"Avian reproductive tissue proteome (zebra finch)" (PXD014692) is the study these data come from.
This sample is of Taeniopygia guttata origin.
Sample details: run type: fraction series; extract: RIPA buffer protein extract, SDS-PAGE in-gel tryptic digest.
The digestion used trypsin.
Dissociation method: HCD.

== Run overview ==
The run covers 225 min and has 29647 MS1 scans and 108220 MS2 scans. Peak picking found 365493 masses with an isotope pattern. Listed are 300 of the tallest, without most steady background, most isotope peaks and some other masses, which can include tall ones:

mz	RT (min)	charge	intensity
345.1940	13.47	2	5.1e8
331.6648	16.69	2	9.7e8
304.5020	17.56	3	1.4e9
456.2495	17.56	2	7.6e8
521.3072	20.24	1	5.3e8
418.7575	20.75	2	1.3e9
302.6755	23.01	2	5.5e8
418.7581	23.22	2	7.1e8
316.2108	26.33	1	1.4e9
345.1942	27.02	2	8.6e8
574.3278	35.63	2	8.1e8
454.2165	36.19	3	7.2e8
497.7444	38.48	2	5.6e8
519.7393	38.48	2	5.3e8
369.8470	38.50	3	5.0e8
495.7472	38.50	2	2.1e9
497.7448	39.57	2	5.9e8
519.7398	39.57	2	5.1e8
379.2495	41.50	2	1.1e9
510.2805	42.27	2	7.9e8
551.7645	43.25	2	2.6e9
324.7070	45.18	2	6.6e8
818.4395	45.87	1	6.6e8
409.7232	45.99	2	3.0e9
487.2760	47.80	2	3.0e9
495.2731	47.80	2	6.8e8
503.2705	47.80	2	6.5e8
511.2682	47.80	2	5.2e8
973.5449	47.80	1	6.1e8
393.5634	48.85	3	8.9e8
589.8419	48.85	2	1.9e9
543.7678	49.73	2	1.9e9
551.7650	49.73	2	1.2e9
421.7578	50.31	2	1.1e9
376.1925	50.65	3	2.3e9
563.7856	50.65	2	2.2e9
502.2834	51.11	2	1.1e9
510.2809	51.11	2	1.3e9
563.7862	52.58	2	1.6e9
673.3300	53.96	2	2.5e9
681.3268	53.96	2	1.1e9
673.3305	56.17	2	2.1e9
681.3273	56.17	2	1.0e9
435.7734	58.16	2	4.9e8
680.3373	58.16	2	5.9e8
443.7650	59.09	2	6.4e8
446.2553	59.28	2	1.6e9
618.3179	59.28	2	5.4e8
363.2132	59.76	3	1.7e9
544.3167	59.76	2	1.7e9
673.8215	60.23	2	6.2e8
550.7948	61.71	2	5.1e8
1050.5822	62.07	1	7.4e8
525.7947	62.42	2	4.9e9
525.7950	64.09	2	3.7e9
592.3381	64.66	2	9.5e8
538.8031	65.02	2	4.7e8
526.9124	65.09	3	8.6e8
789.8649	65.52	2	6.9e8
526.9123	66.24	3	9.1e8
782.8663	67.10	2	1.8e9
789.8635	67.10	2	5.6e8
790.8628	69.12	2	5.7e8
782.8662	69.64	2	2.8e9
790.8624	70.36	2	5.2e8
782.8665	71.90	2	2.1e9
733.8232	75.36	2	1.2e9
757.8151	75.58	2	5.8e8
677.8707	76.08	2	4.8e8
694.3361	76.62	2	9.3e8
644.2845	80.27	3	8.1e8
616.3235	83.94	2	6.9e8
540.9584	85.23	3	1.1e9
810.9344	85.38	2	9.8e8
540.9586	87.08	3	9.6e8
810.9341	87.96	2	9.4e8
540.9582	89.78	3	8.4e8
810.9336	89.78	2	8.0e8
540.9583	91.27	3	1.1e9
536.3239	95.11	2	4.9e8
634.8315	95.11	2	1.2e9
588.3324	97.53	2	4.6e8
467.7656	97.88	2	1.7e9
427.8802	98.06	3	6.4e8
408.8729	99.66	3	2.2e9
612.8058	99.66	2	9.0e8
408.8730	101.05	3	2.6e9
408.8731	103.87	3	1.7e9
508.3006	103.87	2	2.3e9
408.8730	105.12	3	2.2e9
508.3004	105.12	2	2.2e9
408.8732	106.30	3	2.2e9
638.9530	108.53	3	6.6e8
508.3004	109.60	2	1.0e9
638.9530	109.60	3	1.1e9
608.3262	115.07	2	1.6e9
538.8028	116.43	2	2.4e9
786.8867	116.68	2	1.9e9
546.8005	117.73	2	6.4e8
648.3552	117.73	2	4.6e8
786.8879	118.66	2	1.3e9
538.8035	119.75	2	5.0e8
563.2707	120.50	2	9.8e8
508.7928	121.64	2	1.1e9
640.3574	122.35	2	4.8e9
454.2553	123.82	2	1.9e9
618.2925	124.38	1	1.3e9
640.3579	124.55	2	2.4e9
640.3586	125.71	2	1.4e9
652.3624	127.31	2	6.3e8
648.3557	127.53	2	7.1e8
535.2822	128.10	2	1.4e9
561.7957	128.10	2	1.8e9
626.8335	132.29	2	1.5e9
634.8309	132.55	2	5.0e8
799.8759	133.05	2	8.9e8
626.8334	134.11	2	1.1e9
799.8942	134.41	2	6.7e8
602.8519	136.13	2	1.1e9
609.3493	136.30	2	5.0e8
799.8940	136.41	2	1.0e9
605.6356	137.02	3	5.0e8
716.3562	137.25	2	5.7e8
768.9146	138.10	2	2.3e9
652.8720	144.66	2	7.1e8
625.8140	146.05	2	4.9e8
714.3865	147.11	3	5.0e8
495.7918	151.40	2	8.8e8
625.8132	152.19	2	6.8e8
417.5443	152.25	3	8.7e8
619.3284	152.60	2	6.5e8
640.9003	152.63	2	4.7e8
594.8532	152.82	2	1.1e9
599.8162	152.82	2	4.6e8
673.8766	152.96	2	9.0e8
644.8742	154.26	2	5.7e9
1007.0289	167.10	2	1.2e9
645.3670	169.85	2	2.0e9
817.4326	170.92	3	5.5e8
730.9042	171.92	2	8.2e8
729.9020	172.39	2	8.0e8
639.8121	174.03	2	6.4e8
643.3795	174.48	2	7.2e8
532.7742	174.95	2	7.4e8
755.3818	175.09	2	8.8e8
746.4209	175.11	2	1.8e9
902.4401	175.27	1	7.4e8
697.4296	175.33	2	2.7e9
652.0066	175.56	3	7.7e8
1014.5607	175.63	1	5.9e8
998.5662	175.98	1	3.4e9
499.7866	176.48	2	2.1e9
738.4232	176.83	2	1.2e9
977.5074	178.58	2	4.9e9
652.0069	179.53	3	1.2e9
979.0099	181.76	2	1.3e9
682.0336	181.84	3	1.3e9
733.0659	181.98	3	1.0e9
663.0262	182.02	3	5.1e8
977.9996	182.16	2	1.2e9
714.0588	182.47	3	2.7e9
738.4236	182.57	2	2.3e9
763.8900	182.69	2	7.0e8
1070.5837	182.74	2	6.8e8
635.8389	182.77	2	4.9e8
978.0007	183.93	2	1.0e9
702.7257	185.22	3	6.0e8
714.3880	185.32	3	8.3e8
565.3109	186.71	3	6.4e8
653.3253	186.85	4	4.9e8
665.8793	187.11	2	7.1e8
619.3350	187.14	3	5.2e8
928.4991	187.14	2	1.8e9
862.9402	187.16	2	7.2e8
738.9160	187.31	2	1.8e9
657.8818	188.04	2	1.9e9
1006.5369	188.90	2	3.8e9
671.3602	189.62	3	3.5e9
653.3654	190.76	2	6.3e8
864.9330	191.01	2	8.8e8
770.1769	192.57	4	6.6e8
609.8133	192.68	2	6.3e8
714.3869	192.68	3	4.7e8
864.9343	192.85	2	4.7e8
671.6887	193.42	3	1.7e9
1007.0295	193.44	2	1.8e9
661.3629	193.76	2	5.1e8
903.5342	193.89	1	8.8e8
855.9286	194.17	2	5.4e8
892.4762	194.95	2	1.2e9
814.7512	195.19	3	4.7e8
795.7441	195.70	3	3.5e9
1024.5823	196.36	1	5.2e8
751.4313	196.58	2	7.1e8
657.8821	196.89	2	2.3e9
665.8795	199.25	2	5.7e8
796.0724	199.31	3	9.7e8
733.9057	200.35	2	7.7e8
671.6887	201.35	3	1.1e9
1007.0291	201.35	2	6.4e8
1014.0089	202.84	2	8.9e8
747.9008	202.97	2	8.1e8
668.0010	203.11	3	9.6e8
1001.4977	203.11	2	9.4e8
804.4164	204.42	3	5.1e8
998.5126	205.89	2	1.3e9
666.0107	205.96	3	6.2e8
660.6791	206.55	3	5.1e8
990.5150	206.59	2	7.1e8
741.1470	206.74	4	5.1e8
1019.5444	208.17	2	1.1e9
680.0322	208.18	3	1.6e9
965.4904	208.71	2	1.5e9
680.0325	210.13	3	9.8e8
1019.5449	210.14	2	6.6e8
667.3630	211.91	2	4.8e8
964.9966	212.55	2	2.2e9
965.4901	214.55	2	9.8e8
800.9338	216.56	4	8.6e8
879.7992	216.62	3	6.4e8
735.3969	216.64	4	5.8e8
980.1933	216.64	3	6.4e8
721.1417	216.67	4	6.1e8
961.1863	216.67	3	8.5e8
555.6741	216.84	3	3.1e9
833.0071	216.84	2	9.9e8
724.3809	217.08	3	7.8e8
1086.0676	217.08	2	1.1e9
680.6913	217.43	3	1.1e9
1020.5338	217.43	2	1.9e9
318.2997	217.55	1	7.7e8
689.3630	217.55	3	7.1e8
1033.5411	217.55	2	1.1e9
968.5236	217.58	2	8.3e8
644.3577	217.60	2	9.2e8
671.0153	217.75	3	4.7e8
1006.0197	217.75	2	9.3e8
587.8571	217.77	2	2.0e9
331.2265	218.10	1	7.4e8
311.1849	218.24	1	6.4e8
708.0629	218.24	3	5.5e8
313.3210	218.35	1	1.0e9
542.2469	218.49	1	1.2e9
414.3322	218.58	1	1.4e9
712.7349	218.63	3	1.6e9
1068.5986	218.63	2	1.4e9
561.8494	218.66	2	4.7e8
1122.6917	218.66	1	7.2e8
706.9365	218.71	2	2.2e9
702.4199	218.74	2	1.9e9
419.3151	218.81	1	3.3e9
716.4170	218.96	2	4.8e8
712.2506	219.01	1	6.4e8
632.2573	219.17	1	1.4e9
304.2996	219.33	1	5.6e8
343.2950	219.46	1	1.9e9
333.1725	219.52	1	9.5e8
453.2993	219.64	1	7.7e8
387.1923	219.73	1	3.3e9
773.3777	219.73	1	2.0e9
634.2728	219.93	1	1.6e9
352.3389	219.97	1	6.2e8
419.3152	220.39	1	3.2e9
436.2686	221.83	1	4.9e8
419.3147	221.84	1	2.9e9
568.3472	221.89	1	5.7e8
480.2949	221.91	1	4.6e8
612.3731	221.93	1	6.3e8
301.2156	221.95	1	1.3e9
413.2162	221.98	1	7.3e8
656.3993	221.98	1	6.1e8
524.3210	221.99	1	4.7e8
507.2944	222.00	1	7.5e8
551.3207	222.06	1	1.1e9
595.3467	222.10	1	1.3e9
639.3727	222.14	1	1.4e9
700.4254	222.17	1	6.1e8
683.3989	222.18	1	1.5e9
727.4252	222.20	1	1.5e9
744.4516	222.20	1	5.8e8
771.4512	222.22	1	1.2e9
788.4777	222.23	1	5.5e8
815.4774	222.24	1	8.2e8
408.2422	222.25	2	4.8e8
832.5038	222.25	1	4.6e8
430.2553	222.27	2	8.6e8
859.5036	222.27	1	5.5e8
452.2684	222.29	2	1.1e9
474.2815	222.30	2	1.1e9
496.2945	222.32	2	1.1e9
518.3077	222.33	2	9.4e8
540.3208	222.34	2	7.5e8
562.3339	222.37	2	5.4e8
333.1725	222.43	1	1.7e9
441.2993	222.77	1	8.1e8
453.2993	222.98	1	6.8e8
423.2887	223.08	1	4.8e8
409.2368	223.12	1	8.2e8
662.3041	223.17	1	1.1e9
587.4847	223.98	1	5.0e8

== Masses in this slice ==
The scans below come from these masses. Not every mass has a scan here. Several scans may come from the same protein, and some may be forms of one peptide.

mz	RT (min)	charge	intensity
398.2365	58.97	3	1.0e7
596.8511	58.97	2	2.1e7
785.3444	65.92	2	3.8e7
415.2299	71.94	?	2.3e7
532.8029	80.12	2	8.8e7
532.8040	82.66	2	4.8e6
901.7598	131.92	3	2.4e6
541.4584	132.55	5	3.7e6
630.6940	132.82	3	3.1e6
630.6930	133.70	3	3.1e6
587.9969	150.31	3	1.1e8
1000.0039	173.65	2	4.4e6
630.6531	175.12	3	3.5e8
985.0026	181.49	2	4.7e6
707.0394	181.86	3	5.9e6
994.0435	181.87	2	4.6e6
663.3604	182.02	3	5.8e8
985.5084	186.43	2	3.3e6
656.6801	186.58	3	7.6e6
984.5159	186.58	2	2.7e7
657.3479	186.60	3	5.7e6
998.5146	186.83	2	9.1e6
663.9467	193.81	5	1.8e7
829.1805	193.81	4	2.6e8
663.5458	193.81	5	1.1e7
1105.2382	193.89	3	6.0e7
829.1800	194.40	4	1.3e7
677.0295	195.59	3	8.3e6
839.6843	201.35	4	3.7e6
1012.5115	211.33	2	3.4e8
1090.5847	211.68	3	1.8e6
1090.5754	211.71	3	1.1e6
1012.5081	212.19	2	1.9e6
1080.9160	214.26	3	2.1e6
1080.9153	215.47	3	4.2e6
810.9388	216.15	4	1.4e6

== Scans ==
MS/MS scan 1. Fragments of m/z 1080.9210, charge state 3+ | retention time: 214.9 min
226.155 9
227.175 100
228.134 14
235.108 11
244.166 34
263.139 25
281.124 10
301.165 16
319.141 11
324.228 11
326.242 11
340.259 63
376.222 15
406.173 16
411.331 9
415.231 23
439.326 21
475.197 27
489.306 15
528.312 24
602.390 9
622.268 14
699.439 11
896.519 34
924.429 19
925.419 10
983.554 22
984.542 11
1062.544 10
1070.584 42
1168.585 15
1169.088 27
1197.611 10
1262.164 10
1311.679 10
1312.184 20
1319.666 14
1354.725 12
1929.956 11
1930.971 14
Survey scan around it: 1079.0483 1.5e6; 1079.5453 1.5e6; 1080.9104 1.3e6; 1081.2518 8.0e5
Ranked matches: {"LLIVYPWTQRFFASFGNLSSPTALLGNPK picked at isotope +3": "65%", "LLIVYPWTQRFFASFGN(deam)LSSPTALLGNPK picked at isotope +2": "20%"}
The extra dalton could be deamidation or an isotope peak.
Annotated peaks, assuming the first: 226.16 y2-H2O, 227.18 b2, 244.17 y2, 319.14 int FGN, 326.24 int LIV, 340.26 b3, 376.22 int IVY, 406.17 int SFGN, 411.33 a4, 415.23 y4, 439.33 b4, 489.31 int LIVY, 528.31 y5, 602.39 b5, 699.44 b6, 1168.59 y22-NH3^2, 1169.09 y22-NH3^2 13C

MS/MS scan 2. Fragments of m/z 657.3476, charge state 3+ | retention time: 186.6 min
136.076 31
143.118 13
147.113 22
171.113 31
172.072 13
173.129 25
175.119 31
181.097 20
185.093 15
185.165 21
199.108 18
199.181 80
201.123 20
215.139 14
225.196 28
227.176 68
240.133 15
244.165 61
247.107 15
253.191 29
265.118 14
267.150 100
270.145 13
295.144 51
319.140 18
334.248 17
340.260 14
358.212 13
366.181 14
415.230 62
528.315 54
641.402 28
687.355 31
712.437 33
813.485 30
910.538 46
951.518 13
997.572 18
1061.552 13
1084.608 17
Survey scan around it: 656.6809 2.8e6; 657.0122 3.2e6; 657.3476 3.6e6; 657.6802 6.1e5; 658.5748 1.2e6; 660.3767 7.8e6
Ranked matches: {"FFASFGNLSSPTALLGNPK picked at isotope +2": "98%"}
Annotated peaks: 143.12 int LG-CO, 147.11 y1, 171.11 int LG, 172.07 int GN, 173.13 int LS-CO, 181.10 int PT-H2O, 185.09 int SP, 199.11 int PT, 199.18 int LL-CO, 201.12 int LS, 227.18 int LL, 244.17 y2, 267.15 a2, 270.15 int PTA, 295.14 b2, 319.14 int FGN, 358.21 y3, 366.18 b3, 415.23 y4, 528.32 y5, 641.40 y6, 712.44 y7, 813.49 y8, 910.54 y9, 997.57 y10, 1084.61 y11

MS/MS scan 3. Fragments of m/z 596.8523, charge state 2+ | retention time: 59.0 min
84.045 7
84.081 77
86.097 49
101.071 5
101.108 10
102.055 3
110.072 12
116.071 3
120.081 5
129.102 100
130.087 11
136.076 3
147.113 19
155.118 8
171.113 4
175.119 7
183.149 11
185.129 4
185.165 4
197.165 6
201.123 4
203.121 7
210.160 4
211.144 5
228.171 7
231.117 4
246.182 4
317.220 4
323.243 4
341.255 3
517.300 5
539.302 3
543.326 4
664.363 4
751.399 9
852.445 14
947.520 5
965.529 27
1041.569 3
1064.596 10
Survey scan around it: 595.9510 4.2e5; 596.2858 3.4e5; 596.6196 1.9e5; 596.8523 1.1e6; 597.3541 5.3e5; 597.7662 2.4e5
Ranked matches: {"KVLTSFGEAIK": "99%"}
Annotated peaks: 84.05 Imm-E-H2O, 84.08 Imm-K-NH3, 86.10 Imm-L/I, 101.11 a1, 102.06 Imm-E, 120.08 Imm-F, 129.10 y1-H2O, 130.09 y1-NH3, 147.11 y1, 210.16 b2-H2O, 211.14 b2-NH3, 228.17 b2, 323.24 b3-H2O, 341.26 b3, 517.30 y5, 664.36 y6, 751.40 y7, 852.45 y8, 947.52 y9-H2O, 965.53 y9, 1064.60 y10

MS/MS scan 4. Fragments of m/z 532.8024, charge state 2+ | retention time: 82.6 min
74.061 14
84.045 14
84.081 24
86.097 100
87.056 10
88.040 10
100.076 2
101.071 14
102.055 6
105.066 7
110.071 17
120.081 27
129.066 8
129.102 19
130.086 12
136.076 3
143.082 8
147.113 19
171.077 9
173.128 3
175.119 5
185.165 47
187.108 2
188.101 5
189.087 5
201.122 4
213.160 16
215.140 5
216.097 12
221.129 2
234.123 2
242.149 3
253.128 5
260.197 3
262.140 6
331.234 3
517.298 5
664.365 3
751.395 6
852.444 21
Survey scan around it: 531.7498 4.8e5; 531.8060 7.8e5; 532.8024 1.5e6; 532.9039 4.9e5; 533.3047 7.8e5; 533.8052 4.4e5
Against scan 3, the neutral mass is about 128.10 Da lighter. Shared peaks include that scan's y1, y5, y6, y7 and y8. Moved by the same mass: that scan's b3 to 213.16 (b2 here).
Ranked matches: {"VLTSFGEAIK": "99%"}
Annotated peaks: 74.06 Imm-T, 84.05 Imm-E-H2O, 84.08 Imm-K-NH3, 86.10 Imm-L/I, 102.06 Imm-E, 120.08 Imm-F, 129.10 y1-H2O, 130.09 y1-NH3, 147.11 y1, 171.08 int TS-H2O, 185.17 a2, 189.09 int TS, 213.16 b2, 215.14 int LT, 260.20 y2, 331.23 y3, 517.30 y5, 664.37 y6, 751.40 y7, 852.44 y8

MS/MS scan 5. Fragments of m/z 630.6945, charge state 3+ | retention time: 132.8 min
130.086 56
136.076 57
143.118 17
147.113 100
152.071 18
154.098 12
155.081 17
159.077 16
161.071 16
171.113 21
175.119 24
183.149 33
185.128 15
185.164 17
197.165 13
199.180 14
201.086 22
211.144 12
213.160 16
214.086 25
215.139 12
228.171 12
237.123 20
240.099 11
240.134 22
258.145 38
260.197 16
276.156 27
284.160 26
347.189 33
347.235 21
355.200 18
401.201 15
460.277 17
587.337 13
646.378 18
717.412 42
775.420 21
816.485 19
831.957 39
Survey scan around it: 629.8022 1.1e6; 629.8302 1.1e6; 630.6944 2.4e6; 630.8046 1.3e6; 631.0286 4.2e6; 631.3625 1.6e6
Ranked matches: {"KVLTSFGEAIKNLDNLK": "90%"}
Annotated peaks: 130.09 y1-NH3, 147.11 y1, 211.14 b2-NH3, 228.17 b2, 260.20 y2, 775.42 y14^2, 831.96 y15^2

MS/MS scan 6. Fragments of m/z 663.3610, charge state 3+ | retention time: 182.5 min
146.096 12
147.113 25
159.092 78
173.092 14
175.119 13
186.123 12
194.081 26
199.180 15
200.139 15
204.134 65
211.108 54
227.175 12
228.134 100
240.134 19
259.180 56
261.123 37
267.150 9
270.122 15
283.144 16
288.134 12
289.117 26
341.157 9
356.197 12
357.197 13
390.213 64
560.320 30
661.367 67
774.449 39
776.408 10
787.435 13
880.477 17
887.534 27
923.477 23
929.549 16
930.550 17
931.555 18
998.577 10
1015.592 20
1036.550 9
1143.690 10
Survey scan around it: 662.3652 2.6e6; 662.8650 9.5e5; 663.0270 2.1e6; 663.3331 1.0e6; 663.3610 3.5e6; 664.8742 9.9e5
Ranked matches: {"VQWTAEEKQLITGLWGK picked at isotope +1": "99%"}
Annotated peaks: 147.11 y1, 159.09 Imm-W, 173.09 int TA, 186.12 y2-H2O, 199.18 int LI-CO, 200.14 a2, 204.13 y2, 211.11 b2-NH3, 227.18 int LI, 228.13 b2, 270.12 int WT-H2O, 288.13 int WT, 390.21 y3, 560.32 y5, 661.37 y6, 774.45 y7, 787.44 y14^2, 880.48 y15^2, 887.53 y8, 1015.59 y9, 1143.69 y10

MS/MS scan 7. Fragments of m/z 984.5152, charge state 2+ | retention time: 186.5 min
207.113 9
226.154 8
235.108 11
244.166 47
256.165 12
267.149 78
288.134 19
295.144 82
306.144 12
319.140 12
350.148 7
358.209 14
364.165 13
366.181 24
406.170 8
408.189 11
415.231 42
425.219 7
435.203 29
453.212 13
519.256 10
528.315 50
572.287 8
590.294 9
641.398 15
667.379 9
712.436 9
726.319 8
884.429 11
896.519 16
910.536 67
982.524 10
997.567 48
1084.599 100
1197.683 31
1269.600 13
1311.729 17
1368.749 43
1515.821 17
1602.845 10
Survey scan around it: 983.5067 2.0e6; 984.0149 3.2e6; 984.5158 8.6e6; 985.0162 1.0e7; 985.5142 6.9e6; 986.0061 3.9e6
Ranked matches: {"FFASFGNLSSPTALLGNPK": "99%"}
Annotated peaks: 207.11 int SF-CO, 226.15 y2-H2O, 235.11 int SF, 244.17 y2, 267.15 a2, 288.13 int FAS-H2O, 295.14 b2, 306.14 int FAS, 319.14 int FGN, 358.21 y3, 366.18 b3, 406.17 int SFGN, 415.23 y4, 425.22 a4, 435.20 b4-H2O, 453.21 b4, 528.32 y5, 641.40 y6, 712.44 y7, 884.43 b8, 910.54 y9, 997.57 y10, 1084.60 y11, 1197.68 y12, 1311.73 y13, 1368.75 y14, 1515.82 y15, 1602.85 y16

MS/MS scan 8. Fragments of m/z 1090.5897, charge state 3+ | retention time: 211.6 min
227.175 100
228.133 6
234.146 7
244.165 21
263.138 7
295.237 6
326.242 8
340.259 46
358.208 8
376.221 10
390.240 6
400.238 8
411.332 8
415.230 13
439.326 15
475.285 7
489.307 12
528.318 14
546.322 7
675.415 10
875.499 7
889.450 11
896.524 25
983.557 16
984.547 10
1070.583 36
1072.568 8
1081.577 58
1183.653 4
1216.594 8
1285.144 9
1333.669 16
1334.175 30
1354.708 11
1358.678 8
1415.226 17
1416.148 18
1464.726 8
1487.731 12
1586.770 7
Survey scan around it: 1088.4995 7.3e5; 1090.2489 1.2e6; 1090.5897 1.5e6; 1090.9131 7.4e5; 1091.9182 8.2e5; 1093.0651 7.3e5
Ranked matches: {"LLIVYPWTQRFFSDFGNLSSPTAIVGNPK picked at isotope +2": "90%"}
Annotated peaks: 227.18 b2, 228.13 int NL, 244.17 y2, 263.14 int VY, 326.24 int LIV, 340.26 b3, 358.21 y3, 376.22 int IVY, 400.24 y8^2, 411.33 a4, 415.23 y4, 439.33 b4, 489.31 int LIVY, 896.52 y9, 983.56 y10, 1070.58 y11, 1183.65 y12, 1285.14 y23^2, 1333.67 y24^2, 1334.18 y24^2 13C, 1464.73 y26^2

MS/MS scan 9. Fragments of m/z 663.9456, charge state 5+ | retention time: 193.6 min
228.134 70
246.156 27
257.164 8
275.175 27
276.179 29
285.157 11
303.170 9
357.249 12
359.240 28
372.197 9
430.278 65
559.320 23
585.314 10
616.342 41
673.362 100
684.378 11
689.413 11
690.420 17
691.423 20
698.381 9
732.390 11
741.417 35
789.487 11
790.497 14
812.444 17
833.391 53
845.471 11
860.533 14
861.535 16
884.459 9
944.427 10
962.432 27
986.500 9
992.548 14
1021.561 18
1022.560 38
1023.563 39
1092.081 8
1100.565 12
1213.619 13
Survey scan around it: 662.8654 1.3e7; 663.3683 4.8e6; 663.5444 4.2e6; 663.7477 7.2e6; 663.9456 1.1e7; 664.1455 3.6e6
Ranked matches: {"VQWTAEEKQLITGLWGKVN(deam)VAEC(cam)GGEALAR picked at isotope +1": "55%", "VQWTAEEKQLITGLWGKVNVAEC(cam)GGEALAR picked at isotope +2": "35%"}
The extra dalton could be deamidation or an isotope peak.
Annotated peaks, assuming the first: 228.13 b2, 246.16 y2, 359.24 y3, 430.28 y4, 559.32 y5, 616.34 y6, 673.36 y7, 833.39 y8, 944.43 y9-H2O, 962.43 y9, 1092.08 b19^2, 1213.62 b10

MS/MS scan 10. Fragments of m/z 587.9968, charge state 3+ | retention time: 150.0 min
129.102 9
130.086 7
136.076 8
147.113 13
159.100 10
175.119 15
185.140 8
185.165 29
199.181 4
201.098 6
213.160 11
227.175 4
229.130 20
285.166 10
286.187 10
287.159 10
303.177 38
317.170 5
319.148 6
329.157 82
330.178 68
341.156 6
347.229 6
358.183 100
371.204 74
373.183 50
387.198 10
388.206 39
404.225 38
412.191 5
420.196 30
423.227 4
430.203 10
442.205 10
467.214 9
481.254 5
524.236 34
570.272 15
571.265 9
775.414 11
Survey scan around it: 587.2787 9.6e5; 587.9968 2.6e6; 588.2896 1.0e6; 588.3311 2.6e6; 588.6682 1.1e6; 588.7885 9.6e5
Ranked matches: {"VLTSFGEAIKNLDNLK": "40%"}
Annotated peaks: 129.10 y1-H2O, 130.09 y1-NH3, 147.11 y1, 185.17 a2, 213.16 b2, 775.41 y14^2

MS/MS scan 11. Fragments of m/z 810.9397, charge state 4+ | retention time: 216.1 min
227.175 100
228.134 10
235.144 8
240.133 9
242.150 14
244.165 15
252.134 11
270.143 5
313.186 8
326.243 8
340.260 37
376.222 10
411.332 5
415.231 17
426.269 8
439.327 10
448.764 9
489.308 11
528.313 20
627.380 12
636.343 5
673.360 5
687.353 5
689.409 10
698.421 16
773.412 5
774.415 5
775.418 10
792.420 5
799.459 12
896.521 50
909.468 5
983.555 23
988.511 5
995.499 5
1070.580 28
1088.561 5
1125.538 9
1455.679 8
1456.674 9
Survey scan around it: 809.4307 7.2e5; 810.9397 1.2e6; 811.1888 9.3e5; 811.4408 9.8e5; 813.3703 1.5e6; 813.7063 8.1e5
Ranked matches: {"LLIVYPWTQRFFASFGN(deam)LSSPTALLGNPK picked at isotope +2": "40%", "LLIVYPWTQRFFASFGNLSSPTALLGNPK picked at isotope +3": "10%", "LLIVYPWTQ(deam)RFFASFGNLSSPTALLGNPK picked at isotope +2": "5%"}
The extra dalton could be deamidation or an isotope peak.
Annotated peaks, assuming the first: 227.18 b2, 244.17 y2, 252.13 int PTA-H2O, 270.14 int PTA, 326.24 int LIV, 340.26 b3, 376.22 int IVY, 411.33 a4, 415.23 y4, 439.33 b4, 489.31 int LIVY, 528.31 y5

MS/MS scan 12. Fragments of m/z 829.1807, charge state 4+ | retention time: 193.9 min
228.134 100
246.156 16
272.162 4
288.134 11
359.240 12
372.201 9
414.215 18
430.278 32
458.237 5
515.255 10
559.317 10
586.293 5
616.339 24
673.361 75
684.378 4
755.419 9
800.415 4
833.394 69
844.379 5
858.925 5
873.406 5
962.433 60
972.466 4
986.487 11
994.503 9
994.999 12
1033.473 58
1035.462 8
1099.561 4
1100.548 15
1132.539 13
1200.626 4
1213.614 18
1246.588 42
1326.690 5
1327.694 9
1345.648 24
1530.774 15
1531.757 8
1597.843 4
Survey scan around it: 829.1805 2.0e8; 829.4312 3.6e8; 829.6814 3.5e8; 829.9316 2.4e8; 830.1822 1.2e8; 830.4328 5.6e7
Ranked matches: {"VQWTAEEKQLITGLWGKVNVAEC(cam)GGEALAR": "99%"}
Annotated peaks: 228.13 b2, 246.16 y2, 272.16 int ITG, 288.13 int WT, 359.24 y3, 372.20 int WGK, 414.22 b3, 430.28 y4, 458.24 int TGLW, 515.26 b4, 559.32 y5, 586.29 b5, 616.34 y6, 673.36 y7, 833.39 y8, 844.38 b7, 858.93 y16^2, 962.43 y9, 972.47 b8, 994.50 y19^2, 995.00 y19^2 13C, 1033.47 y10, 1100.55 b9, 1132.54 y11, 1213.61 b10, 1246.59 y12, 1326.69 b11, 1345.65 y13, 1530.77 y15, 1597.84 b14

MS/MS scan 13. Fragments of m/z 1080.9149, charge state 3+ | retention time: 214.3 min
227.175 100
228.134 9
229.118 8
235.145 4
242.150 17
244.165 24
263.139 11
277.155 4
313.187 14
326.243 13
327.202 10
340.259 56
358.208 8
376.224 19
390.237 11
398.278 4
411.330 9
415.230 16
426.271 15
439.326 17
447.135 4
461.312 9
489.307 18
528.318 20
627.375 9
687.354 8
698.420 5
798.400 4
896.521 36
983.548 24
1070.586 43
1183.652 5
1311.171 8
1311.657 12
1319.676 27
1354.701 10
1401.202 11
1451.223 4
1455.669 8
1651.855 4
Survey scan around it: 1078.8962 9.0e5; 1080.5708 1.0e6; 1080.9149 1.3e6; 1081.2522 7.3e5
Ranked matches: {"LLIVYPWTQRFFASFGN(deam)LSSPTALLGNPK picked at isotope +2": "70%", "LLIVYPWTQ(deam)RFFASFGNLSSPTALLGNPK picked at isotope +2": "10%", "LLIVYPWTQRFFASFGNLSSPTALLGNPK picked at isotope +3": "10%"}
The extra dalton could be deamidation or an isotope peak.
Annotated peaks, assuming the first: 227.18 b2, 244.17 y2, 326.24 int LIV, 340.26 b3, 358.21 y3, 376.22 int IVY, 411.33 a4, 415.23 y4, 439.33 b4, 489.31 int LIVY, 528.32 y5

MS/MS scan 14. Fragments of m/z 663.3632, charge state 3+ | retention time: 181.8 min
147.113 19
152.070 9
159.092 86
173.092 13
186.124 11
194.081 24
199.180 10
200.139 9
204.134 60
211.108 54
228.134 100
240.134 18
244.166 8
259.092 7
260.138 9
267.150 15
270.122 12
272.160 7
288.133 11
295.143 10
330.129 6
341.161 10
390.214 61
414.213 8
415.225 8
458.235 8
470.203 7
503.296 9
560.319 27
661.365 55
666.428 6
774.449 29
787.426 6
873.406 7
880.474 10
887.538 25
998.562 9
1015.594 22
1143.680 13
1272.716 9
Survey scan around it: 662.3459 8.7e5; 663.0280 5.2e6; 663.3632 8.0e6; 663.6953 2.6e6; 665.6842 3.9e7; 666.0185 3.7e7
Ranked matches: {"VQWTAEEKQLITGLWGK picked at isotope +1": "99%"}
Annotated peaks: 147.11 y1, 159.09 Imm-W, 173.09 int TA, 186.12 y2-H2O, 200.14 a2, 204.13 y2, 211.11 b2-NH3, 228.13 b2, 259.09 int EE, 260.14 int WT-CO, 270.12 int WT-H2O, 272.16 int ITG, 288.13 int WT, 330.13 int AEE, 390.21 y3, 414.21 b3, 503.30 y4, 560.32 y5, 661.37 y6, 774.45 y7, 787.43 y14^2, 880.47 y15^2, 887.54 y8, 998.56 y9-NH3, 1015.59 y9, 1143.68 y10

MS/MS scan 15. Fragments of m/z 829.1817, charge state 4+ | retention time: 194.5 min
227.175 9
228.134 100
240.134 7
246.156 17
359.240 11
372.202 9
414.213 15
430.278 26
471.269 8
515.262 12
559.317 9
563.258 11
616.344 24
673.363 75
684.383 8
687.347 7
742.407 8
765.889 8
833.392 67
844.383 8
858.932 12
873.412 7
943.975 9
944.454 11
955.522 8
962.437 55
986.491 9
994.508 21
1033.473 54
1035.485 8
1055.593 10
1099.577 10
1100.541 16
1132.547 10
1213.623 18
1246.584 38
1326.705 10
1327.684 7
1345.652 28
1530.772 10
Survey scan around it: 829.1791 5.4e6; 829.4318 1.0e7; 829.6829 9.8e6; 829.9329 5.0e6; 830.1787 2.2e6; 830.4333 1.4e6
Same precursor as scan 12. The peaks in common include scan 12's y9, y10, y11, y12, y13, y15, y16^2 and y19^2.
Ranked matches: {"VQWTAEEKQLITGLWGKVNVAEC(cam)GGEALAR": "99%"}
Annotated peaks: 227.18 int LI, 228.13 b2, 246.16 y2, 359.24 y3, 372.20 int WGK, 414.21 b3, 430.28 y4, 471.27 int WGKV, 515.26 b4, 559.32 y5, 616.34 y6, 673.36 y7, 765.89 y15^2, 833.39 y8, 844.38 b7, 858.93 y16^2, 943.98 y18^2, 962.44 y9, 994.51 y19^2, 1033.47 y10, 1100.54 b9, 1132.55 y11, 1213.62 b10, 1246.58 y12, 1326.71 b11, 1345.65 y13, 1530.77 y15

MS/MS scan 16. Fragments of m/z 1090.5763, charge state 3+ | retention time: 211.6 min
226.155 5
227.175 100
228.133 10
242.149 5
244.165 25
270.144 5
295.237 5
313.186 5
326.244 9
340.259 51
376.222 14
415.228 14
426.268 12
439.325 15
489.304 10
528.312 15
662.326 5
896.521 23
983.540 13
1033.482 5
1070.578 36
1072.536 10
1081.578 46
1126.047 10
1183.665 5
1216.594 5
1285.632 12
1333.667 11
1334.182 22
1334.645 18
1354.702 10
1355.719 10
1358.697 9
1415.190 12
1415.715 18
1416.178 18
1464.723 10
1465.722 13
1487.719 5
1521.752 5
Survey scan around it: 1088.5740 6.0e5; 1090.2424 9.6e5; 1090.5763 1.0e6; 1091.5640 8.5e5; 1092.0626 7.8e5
Ranked matches: {"LLIVYPWTQRFFSDFGNLSSPTAIVGNPK picked at isotope +2": "80%", "LLIVYPWTQRFFSDFGN(deam)LSSPTAIVGNPK picked at isotope +1": "10%"}
The extra dalton could be deamidation or an isotope peak.
Annotated peaks, assuming the first: 226.16 y2-H2O, 227.18 b2, 228.13 int NL, 244.17 y2, 270.14 int PTA, 326.24 int LIV, 340.26 b3, 376.22 int IVY, 415.23 y4, 439.33 b4, 489.30 int LIVY, 896.52 y9, 983.54 y10, 1070.58 y11, 1183.67 y12, 1285.63 b22^2, 1333.67 y24^2, 1415.19 y25^2, 1464.72 y26^2

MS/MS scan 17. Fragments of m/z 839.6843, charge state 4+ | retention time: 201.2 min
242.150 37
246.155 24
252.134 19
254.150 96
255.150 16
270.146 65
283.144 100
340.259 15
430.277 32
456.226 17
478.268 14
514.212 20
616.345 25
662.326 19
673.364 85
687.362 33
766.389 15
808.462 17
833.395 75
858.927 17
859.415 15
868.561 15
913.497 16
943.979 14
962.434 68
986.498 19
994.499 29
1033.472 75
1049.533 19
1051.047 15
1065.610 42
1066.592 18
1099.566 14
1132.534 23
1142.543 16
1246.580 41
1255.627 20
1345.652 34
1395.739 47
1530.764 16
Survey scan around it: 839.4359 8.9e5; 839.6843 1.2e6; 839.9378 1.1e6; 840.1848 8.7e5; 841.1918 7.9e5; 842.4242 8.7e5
Against scan 15, the neutral mass is about 42.01 Da heavier. Shared peaks include scan 15's y10, y11, y12, y13, y15, y16^2, y18^2 and y19^2. Shifted by that mass: that scan's b2 to 270.15, b3 to 456.23, b9 to 1142.54, b10 to 1255.63.
Ranked matches: {"(ac)-VQWTAEEKQLITGLWGKVNVAEC(cam)GGEALAR": "99%"}
Annotated peaks: 242.15 a2, 246.16 y2, 252.13 b2-H2O, 270.15 b2, 430.28 y4, 456.23 b3, 616.35 y6, 673.36 y7, 833.40 y8, 858.93 y16^2, 943.98 y18^2, 962.43 y9, 994.50 y19^2, 1033.47 y10, 1051.05 y20^2, 1132.53 y11, 1142.54 b9, 1246.58 y12, 1255.63 b10, 1345.65 y13, 1530.76 y15

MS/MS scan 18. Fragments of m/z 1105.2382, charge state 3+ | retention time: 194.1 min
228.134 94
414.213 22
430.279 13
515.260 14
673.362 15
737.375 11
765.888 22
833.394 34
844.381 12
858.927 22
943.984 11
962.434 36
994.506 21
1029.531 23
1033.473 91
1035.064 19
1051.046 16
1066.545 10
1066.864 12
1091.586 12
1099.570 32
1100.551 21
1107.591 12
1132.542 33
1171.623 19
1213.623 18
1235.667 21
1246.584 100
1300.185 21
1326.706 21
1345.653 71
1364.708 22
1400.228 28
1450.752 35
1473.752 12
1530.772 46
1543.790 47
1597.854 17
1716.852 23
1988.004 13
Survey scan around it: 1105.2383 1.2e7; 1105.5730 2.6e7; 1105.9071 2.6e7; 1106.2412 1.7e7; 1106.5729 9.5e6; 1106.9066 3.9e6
The same neutral mass as scan 12, in a different charge state and at about the same time. The peaks in common include scan 12's y9, y10, y11, y12, y13, y15, y16^2 and y19^2.
Ranked matches: {"VQWTAEEKQLITGLWGKVNVAEC(cam)GGEALAR": "99%"}
Annotated peaks: 228.13 b2, 414.21 b3, 430.28 y4, 515.26 b4, 673.36 y7, 737.38 y14^2, 765.89 y15^2, 833.39 y8, 844.38 b7, 858.93 y16^2, 943.98 y18^2, 962.43 y9, 994.51 y19^2, 1029.53 y28^3, 1033.47 y10, 1051.05 y20^2, 1091.59 b19^2, 1099.57 p-NH3^3, 1107.59 y21^2, 1132.54 y11, 1171.62 y22^2, 1213.62 b10, 1235.67 y23^2, 1246.58 y12, 1300.19 y24^2, 1326.71 b11, 1345.65 y13, 1364.71 y25^2, 1400.23 y26^2, 1450.75 y27^2, 1473.75 y14, 1530.77 y15, 1543.79 y28^2, 1597.85 b14, 1716.85 y16, 1988.00 y19

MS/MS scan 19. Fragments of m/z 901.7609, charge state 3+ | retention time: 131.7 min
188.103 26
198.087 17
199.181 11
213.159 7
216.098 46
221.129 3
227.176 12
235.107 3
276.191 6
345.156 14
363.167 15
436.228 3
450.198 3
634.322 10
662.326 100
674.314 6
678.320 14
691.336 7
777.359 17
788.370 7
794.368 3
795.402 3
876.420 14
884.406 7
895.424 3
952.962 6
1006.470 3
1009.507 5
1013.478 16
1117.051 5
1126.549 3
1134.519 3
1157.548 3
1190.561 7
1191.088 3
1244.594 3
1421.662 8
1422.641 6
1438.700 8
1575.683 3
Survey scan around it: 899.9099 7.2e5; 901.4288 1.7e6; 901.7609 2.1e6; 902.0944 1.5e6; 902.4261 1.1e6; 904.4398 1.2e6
Ranked matches: {"GTYSKLSELHC(cam)DK(cm)LHVDPENFR": "25%", "GTYSK(cm)LSELHC(cam)DKLHVDPENFR": "10%"}
These differ only in where the modification sits.
Annotated peaks, assuming the first: 436.23 y3, 662.33 y5, 777.36 y6, 794.37 y12^2, 876.42 y7, 1013.48 y8, 1126.55 y9, 1134.52 b19^2

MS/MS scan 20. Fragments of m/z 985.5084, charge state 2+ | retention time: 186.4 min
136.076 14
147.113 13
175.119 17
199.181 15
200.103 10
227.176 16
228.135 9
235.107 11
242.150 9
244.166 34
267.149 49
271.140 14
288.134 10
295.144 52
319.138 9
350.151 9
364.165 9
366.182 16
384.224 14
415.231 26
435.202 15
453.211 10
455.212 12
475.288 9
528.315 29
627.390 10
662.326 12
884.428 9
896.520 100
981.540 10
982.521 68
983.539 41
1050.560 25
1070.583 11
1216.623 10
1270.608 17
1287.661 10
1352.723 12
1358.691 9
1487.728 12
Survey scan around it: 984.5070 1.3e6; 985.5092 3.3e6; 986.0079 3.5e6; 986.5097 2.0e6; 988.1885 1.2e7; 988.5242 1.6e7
Ranked matches: {"FFASFGN(deam)LSSPTALLGNPK picked at isotope +1": "60%", "FFASFGNLSSPTALLGNPK picked at isotope +2": "30%"}
The extra dalton could be deamidation or an isotope peak.
Annotated peaks, assuming the first: 147.11 y1, 244.17 y2, 267.15 a2, 295.14 b2, 366.18 b3, 415.23 y4, 435.20 b4-H2O, 453.21 b4, 528.32 y5, 1352.72 y14-NH3

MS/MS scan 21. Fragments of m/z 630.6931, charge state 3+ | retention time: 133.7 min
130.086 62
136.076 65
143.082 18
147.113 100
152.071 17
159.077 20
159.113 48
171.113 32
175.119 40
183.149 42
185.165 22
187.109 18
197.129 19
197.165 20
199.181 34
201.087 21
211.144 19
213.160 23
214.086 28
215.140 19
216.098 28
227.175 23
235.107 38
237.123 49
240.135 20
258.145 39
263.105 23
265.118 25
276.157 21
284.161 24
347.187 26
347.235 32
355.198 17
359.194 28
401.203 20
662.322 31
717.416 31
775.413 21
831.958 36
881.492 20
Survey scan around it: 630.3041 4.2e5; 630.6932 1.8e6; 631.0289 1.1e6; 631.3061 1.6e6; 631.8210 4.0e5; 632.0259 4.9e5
The same precursor as scan 5. The peaks in common include scan 5's y1, y14^2 and y15^2.
Ranked matches: {"KVLTSFGEAIKNLDNLK": "90%"}
Annotated peaks: 130.09 y1-NH3, 147.11 y1, 211.14 b2-NH3, 775.41 y14^2, 831.96 y15^2, 881.49 y16^2

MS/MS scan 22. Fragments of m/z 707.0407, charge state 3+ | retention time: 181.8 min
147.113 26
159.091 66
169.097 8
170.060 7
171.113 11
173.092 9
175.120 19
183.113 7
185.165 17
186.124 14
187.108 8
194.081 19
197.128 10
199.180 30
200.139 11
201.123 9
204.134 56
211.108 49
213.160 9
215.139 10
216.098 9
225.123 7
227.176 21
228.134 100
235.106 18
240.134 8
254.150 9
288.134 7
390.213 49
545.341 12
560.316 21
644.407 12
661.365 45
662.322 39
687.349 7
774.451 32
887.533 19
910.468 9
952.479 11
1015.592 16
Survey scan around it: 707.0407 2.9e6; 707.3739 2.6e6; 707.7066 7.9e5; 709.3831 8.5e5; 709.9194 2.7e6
Ranked matches: {"MVQWTAEEKQLITGLWGK picked at isotope +1": "90%"}
Annotated peaks: 147.11 y1, 159.09 Imm-W, 186.12 y2-H2O, 187.11 y2-NH3, 204.13 y2, 390.21 y3, 560.32 y5, 661.37 y6, 774.45 y7, 887.53 y8, 1015.59 y9

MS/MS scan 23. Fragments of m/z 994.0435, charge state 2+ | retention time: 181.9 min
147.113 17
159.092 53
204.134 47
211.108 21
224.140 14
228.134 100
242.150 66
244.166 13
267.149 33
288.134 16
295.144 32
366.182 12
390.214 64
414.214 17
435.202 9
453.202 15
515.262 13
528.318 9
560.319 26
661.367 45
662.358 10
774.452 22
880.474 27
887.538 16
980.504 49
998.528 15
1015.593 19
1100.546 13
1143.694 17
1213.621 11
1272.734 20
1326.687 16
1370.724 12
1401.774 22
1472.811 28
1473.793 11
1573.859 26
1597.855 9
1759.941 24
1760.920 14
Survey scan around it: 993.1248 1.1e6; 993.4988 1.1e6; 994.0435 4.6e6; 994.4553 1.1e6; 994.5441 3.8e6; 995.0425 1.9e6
Relative to scan 18, this peptide measures about 1326.62 Da lighter. Recurring here: scan 18's b2, b3, b4, b10 and b14. Shifted by that mass, divided by the ion's charge: scan 18's y19 to 661.37 (y6 here), y28^2 to 880.47 (y15^2 here).
Ranked matches: {"VQWTAEEKQLITGLWGK": "90%"}
Annotated peaks: 147.11 y1, 159.09 Imm-W, 204.13 y2, 211.11 b2-NH3, 228.13 b2, 242.15 int QL, 288.13 int WT, 390.21 y3, 414.21 b3, 515.26 b4, 560.32 y5, 661.37 y6, 774.45 y7, 880.47 y15^2, 887.54 y8, 1015.59 y9, 1100.55 b9, 1143.69 y10, 1213.62 b10, 1272.73 y11, 1401.77 y12, 1472.81 y13, 1573.86 y14, 1597.86 b14, 1759.94 y15

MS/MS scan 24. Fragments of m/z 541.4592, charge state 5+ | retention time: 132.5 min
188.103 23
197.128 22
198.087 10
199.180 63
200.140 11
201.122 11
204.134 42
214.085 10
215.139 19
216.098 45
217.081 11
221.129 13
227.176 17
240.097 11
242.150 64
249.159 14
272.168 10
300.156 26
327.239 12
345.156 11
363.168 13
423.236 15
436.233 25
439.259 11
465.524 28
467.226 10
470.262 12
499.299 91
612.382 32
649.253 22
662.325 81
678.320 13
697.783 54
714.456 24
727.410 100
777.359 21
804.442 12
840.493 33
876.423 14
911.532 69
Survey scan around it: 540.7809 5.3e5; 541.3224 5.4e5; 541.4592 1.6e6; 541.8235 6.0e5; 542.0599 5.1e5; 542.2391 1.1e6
Ranked matches: {"GTYSK(cm)LSELHC(cam)DKLHVDPENFR": "15%", "GTYSKLSELHC(cam)DK(cm)LHVDPENFR": "15%"}
These differ only in where the modification sits.
Annotated peaks, assuming the first: 436.23 y3, 662.33 y5, 777.36 y6, 876.42 y7

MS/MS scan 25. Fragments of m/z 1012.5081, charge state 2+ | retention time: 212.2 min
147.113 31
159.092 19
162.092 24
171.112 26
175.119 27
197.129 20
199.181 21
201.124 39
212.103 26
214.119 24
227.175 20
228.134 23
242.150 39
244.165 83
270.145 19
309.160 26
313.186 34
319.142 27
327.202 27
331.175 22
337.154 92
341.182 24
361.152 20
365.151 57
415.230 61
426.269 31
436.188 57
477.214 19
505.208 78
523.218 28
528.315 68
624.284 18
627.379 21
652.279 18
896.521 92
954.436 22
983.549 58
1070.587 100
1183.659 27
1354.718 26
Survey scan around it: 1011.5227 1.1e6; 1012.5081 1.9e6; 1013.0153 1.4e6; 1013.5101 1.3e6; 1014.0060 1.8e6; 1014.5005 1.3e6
Ranked matches: {"(+26)-FFSDFGNLSSPTAIVGNPK": "80%"}
Annotated peaks: 147.11 y1, 201.12 int LS, 212.10 int NP, 228.13 int NL, 244.17 y2, 270.15 int PTA, 319.14 int FGN, 341.18 y3-NH3, 415.23 y4, 505.21 b4-H2O, 523.22 b4, 627.38 y6, 652.28 b5-H2O, 896.52 y9, 954.44 b8, 983.55 y10, 1070.59 y11, 1183.66 y12, 1354.72 y14

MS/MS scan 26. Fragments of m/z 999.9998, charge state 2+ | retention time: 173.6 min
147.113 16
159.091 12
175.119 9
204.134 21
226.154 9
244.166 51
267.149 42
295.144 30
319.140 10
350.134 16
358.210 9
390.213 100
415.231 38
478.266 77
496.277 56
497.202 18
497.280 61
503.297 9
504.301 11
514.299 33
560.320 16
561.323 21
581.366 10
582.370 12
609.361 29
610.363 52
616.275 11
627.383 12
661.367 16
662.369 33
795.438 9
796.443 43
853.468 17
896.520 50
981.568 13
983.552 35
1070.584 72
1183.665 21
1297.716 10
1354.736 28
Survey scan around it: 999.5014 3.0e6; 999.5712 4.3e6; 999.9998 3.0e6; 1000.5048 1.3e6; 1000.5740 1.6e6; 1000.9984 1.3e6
Ranked matches: {"FFSDFGNLSSPTAIVGNPK picked at isotope +1": "99%"}
Annotated peaks: 147.11 y1, 226.15 y2-H2O, 244.17 y2, 267.15 a2, 295.14 b2, 319.14 int FGN, 350.13 int FSD, 358.21 y3, 415.23 y4, 497.20 b4, 514.30 y5, 627.38 y6, 896.52 y9, 983.55 y10, 1070.58 y11, 1183.67 y12, 1297.72 y13, 1354.74 y14

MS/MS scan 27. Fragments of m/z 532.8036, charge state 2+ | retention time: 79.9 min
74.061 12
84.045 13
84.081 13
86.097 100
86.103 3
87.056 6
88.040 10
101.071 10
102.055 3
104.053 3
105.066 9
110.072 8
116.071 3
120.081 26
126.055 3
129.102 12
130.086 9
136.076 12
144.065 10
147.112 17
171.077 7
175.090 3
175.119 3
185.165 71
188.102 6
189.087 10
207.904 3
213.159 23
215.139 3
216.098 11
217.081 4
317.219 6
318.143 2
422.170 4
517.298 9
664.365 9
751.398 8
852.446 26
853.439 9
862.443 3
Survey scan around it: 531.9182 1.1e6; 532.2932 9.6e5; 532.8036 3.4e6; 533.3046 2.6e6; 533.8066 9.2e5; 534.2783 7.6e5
Same precursor as scan 4, but 3 min earlier. The peaks in common include that scan's b2, y1, y5, y6, y7 and y8.
Ranked matches: {"VLTSFGEAIK": "99%"}
Annotated peaks: 74.06 Imm-T, 84.05 Imm-E-H2O, 84.08 Imm-K-NH3, 86.10 Imm-L/I, 102.06 Imm-E, 120.08 Imm-F, 129.10 y1-H2O, 130.09 y1-NH3, 147.11 y1, 171.08 int TS-H2O, 185.17 a2, 189.09 int TS, 213.16 b2, 215.14 int LT, 517.30 y5, 664.37 y6, 751.40 y7, 852.45 y8

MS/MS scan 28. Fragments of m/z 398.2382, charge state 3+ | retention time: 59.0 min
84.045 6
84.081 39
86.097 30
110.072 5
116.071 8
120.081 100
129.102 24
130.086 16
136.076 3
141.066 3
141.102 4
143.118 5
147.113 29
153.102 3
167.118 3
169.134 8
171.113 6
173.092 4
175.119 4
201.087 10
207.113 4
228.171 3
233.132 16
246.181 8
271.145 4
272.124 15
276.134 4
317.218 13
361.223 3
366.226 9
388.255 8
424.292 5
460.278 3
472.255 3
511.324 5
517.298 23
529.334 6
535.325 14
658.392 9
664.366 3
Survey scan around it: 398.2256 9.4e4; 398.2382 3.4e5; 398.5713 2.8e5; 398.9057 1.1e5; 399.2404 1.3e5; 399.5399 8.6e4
The same neutral mass as scan 3, in a different charge state and at about the same time. Shared peaks include that scan's b2, y1, y5 and y6.
Ranked matches: {"KVLTSFGEAIK": "99%"}
Annotated peaks: 84.05 Imm-E-H2O, 84.08 Imm-K-NH3, 86.10 Imm-L/I, 120.08 Imm-F, 129.10 y1-H2O, 130.09 y1-NH3, 147.11 y1, 173.09 int EA-CO, 201.09 int EA, 228.17 b2, 424.29 b4-H2O, 460.28 y4, 511.32 b5-H2O, 517.30 y5, 529.33 b5, 658.39 b6-H2O, 664.37 y6

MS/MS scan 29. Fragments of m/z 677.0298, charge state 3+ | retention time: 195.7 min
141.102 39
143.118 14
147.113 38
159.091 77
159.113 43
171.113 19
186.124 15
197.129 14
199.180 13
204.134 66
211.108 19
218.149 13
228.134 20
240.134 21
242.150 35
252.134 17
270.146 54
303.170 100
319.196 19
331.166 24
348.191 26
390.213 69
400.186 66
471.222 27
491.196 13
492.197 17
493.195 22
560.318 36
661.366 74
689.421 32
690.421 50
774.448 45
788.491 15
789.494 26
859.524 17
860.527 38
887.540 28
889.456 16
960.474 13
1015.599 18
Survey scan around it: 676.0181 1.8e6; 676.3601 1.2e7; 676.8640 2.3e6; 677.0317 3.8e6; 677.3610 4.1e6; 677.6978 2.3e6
Compared with scan 23, the neutral mass is about 42.00 Da heavier. Recurring here: that scan's y1, y2, y3, y5, y6, y7, y8 and y9.
Ranked matches: {"(ac)-VQWTAEEKQLITGLWGK": "98%"}
Annotated peaks: 143.12 int GL-CO, 147.11 y1, 159.09 Imm-W, 171.11 int GL, 186.12 y2-H2O, 204.13 y2, 242.15 a2, 252.13 b2-H2O, 270.15 b2, 390.21 y3, 560.32 y5, 661.37 y6, 774.45 y7, 887.54 y8, 1015.60 y9

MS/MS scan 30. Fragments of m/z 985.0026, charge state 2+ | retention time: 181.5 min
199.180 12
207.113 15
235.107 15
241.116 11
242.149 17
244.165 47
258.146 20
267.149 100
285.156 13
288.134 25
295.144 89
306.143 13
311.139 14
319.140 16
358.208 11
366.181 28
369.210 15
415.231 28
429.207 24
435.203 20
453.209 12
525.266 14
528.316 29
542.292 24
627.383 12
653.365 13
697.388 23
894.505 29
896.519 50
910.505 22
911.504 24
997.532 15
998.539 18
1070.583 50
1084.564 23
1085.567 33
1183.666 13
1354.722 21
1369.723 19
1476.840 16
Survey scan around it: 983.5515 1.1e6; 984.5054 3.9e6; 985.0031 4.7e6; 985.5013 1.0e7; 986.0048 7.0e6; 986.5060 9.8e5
Ranked matches: not identified

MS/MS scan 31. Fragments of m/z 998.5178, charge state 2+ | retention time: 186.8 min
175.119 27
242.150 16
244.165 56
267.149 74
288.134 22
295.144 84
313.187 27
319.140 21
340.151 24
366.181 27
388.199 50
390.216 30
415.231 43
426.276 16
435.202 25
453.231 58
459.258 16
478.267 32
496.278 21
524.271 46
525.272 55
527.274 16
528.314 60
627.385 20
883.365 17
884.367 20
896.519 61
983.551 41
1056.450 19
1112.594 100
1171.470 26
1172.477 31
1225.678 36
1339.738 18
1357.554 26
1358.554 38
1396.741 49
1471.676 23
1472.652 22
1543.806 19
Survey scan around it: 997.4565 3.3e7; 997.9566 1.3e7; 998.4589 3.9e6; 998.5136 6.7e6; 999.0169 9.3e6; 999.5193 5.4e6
Ranked matches: {"FFASFGNLS(fo)SPTALLGNPK": "40%", "FFASFGNLSS(fo)PTALLGNPK": "40%", "FFASFGNLSSPT(fo)ALLGNPK": "10%"}
These differ only in where the modification sits.
Annotated peaks, assuming the first: 244.17 y2, 267.15 a2, 295.14 b2, 319.14 int FGN, 366.18 b3, 415.23 y4, 435.20 b4-H2O, 528.31 y5, 1112.59 y11, 1225.68 y12, 1396.74 y14, 1543.81 y15

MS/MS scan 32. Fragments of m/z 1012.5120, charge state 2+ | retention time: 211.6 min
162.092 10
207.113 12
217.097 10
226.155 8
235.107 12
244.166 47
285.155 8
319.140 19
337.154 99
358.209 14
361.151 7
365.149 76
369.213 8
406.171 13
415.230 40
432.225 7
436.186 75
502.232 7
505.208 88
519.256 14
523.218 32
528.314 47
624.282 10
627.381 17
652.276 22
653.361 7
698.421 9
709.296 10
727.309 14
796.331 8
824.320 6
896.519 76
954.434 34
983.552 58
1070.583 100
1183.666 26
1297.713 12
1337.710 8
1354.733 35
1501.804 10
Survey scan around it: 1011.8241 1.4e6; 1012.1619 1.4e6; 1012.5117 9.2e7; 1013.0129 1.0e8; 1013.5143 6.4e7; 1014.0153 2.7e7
Ranked matches: {"(+26)-FFSDFGNLSSPTAIVGNPK": "65%", "(+26)-FFDSFGNLSSPTAIVGNPK": "5%"}
These differ by one swap of neighbours.
Annotated peaks, assuming the first: 207.11 int FS-CO, 217.10 int FS-H2O, 226.16 y2-H2O, 235.11 int FS, 244.17 y2, 285.16 int GNL, 319.14 int FGN, 358.21 y3, 415.23 y4, 432.23 int FGNL, 505.21 b4-H2O, 523.22 b4, 627.38 y6, 652.28 b5-H2O, 698.42 y7, 709.30 b6-H2O, 727.31 b6, 824.32 b7-NH3, 896.52 y9, 954.43 b8, 983.55 y10, 1070.58 y11, 1183.67 y12, 1297.71 y13, 1337.71 y14-NH3, 1354.73 y14, 1501.80 y15

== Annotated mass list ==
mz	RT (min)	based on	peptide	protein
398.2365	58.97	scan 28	KVLTSFGEAIK	a variant or close relative of Hemoglobin subunit beta (B5G106)
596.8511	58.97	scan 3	KVLTSFGEAIK	a variant or close relative of Hemoglobin subunit beta (B5G106)
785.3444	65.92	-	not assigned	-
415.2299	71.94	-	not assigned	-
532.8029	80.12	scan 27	VLTSFGEAIK	a variant or close relative of Hemoglobin subunit beta (B5G106)
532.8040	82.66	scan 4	VLTSFGEAIK	a variant or close relative of Hemoglobin subunit beta (B5G106)
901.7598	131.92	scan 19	GTYSKLSELHC(cam)DK(cm)LHVDPENFR (only a guess)	a variant or close relative of Hemoglobin subunit beta (B5G106), if the peptide is right
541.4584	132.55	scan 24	GTYSK(cm)LSELHC(cam)DKLHVDPENFR (only a guess)	a variant or close relative of Hemoglobin subunit beta (B5G106), if the peptide is right
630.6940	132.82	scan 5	KVLTSFGEAIKNLDNLK	a variant or close relative of Hemoglobin subunit beta (B5G106)
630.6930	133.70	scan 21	KVLTSFGEAIKNLDNLK	a variant or close relative of Hemoglobin subunit beta (B5G106)
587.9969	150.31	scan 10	VLTSFGEAIKNLDNLK (only a guess)	a variant or close relative of Hemoglobin subunit beta (B5G106), if the peptide is right
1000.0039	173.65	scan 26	FFSDFGNLSSPTAIVGNPK picked at isotope +1	a variant or close relative of Hemoglobin subunit beta (B5G106)
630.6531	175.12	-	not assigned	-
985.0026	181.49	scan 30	not assigned	-
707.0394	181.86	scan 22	MVQWTAEEKQLITGLWGK picked at isotope +1	Hemoglobin subunit beta (B5G106) (or a close relative)
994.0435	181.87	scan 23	VQWTAEEKQLITGLWGK	Hemoglobin subunit beta (B5G106) (or a close relative)
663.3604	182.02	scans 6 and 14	VQWTAEEKQLITGLWGK picked at isotope +1	Hemoglobin subunit beta (B5G106) (or a close relative)
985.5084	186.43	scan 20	FFASFGN(deam)LSSPTALLGNPK picked at isotope +1 (uncertain)	a variant or close relative of Hemoglobin subunit beta (B5G106)
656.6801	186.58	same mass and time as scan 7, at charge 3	FFASFGNLSSPTALLGNPK	a variant or close relative of Hemoglobin subunit beta (B5G106)
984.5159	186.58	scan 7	FFASFGNLSSPTALLGNPK	a variant or close relative of Hemoglobin subunit beta (B5G106)
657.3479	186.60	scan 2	FFASFGNLSSPTALLGNPK picked at isotope +2	a variant or close relative of Hemoglobin subunit beta (B5G106)
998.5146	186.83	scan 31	FFASFGNLS(fo)SPTALLGNPK (site uncertain)	a variant or close relative of Hemoglobin subunit beta (B5G106)
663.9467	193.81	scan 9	VQWTAEEKQLITGLWGKVN(deam)VAEC(cam)GGEALAR picked at isotope +1 (uncertain)	Hemoglobin subunit beta (B5G106) (or a close relative)
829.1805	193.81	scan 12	VQWTAEEKQLITGLWGKVNVAEC(cam)GGEALAR	Hemoglobin subunit beta (B5G106) (or a close relative)
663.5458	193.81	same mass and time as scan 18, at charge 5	VQWTAEEKQLITGLWGKVNVAEC(cam)GGEALAR	Hemoglobin subunit beta (B5G106) (or a close relative)
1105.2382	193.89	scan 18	VQWTAEEKQLITGLWGKVNVAEC(cam)GGEALAR	Hemoglobin subunit beta (B5G106) (or a close relative)
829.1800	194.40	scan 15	VQWTAEEKQLITGLWGKVNVAEC(cam)GGEALAR	Hemoglobin subunit beta (B5G106) (or a close relative)
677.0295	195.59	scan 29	(ac)-VQWTAEEKQLITGLWGK	Hemoglobin subunit beta (B5G106) (or a close relative)
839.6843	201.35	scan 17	(ac)-VQWTAEEKQLITGLWGKVNVAEC(cam)GGEALAR	Hemoglobin subunit beta (B5G106) (or a close relative)
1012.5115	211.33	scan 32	(+26)-FFSDFGNLSSPTAIVGNPK (uncertain)	a variant or close relative of Hemoglobin subunit beta (B5G106), if the peptide is right
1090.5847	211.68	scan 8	LLIVYPWTQRFFSDFGNLSSPTAIVGNPK picked at isotope +2	a variant or close relative of Hemoglobin subunit beta (B5G106)
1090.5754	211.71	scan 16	LLIVYPWTQRFFSDFGNLSSPTAIVGNPK picked at isotope +2 (uncertain)	a variant or close relative of Hemoglobin subunit beta (B5G106)
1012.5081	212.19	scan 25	(+26)-FFSDFGNLSSPTAIVGNPK (uncertain)	a variant or close relative of Hemoglobin subunit beta (B5G106), if the peptide is right
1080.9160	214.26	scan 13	LLIVYPWTQRFFASFGN(deam)LSSPTALLGNPK picked at isotope +2 (uncertain)	a variant or close relative of Hemoglobin subunit beta (B5G106)
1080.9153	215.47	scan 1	LLIVYPWTQRFFASFGNLSSPTALLGNPK picked at isotope +3 (uncertain)	a variant or close relative of Hemoglobin subunit beta (B5G106)
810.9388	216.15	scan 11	LLIVYPWTQRFFASFGN(deam)LSSPTALLGNPK picked at isotope +2 (only a guess)	a variant or close relative of Hemoglobin subunit beta (B5G106), if the peptide is right

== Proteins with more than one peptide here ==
- Scans 1, 2, 3, 4, 5, 6, 7, 8, 9, 12, 13, 14, 15, 16, 17, 18, 20, 21, 22, 23, 26, 27, 28, 29 and 31: 10 peptides of Hemoglobin subunit beta (B5G106) or of its close relatives. Scans 10, 11, 19, 24, 25 and 32 may belong here too.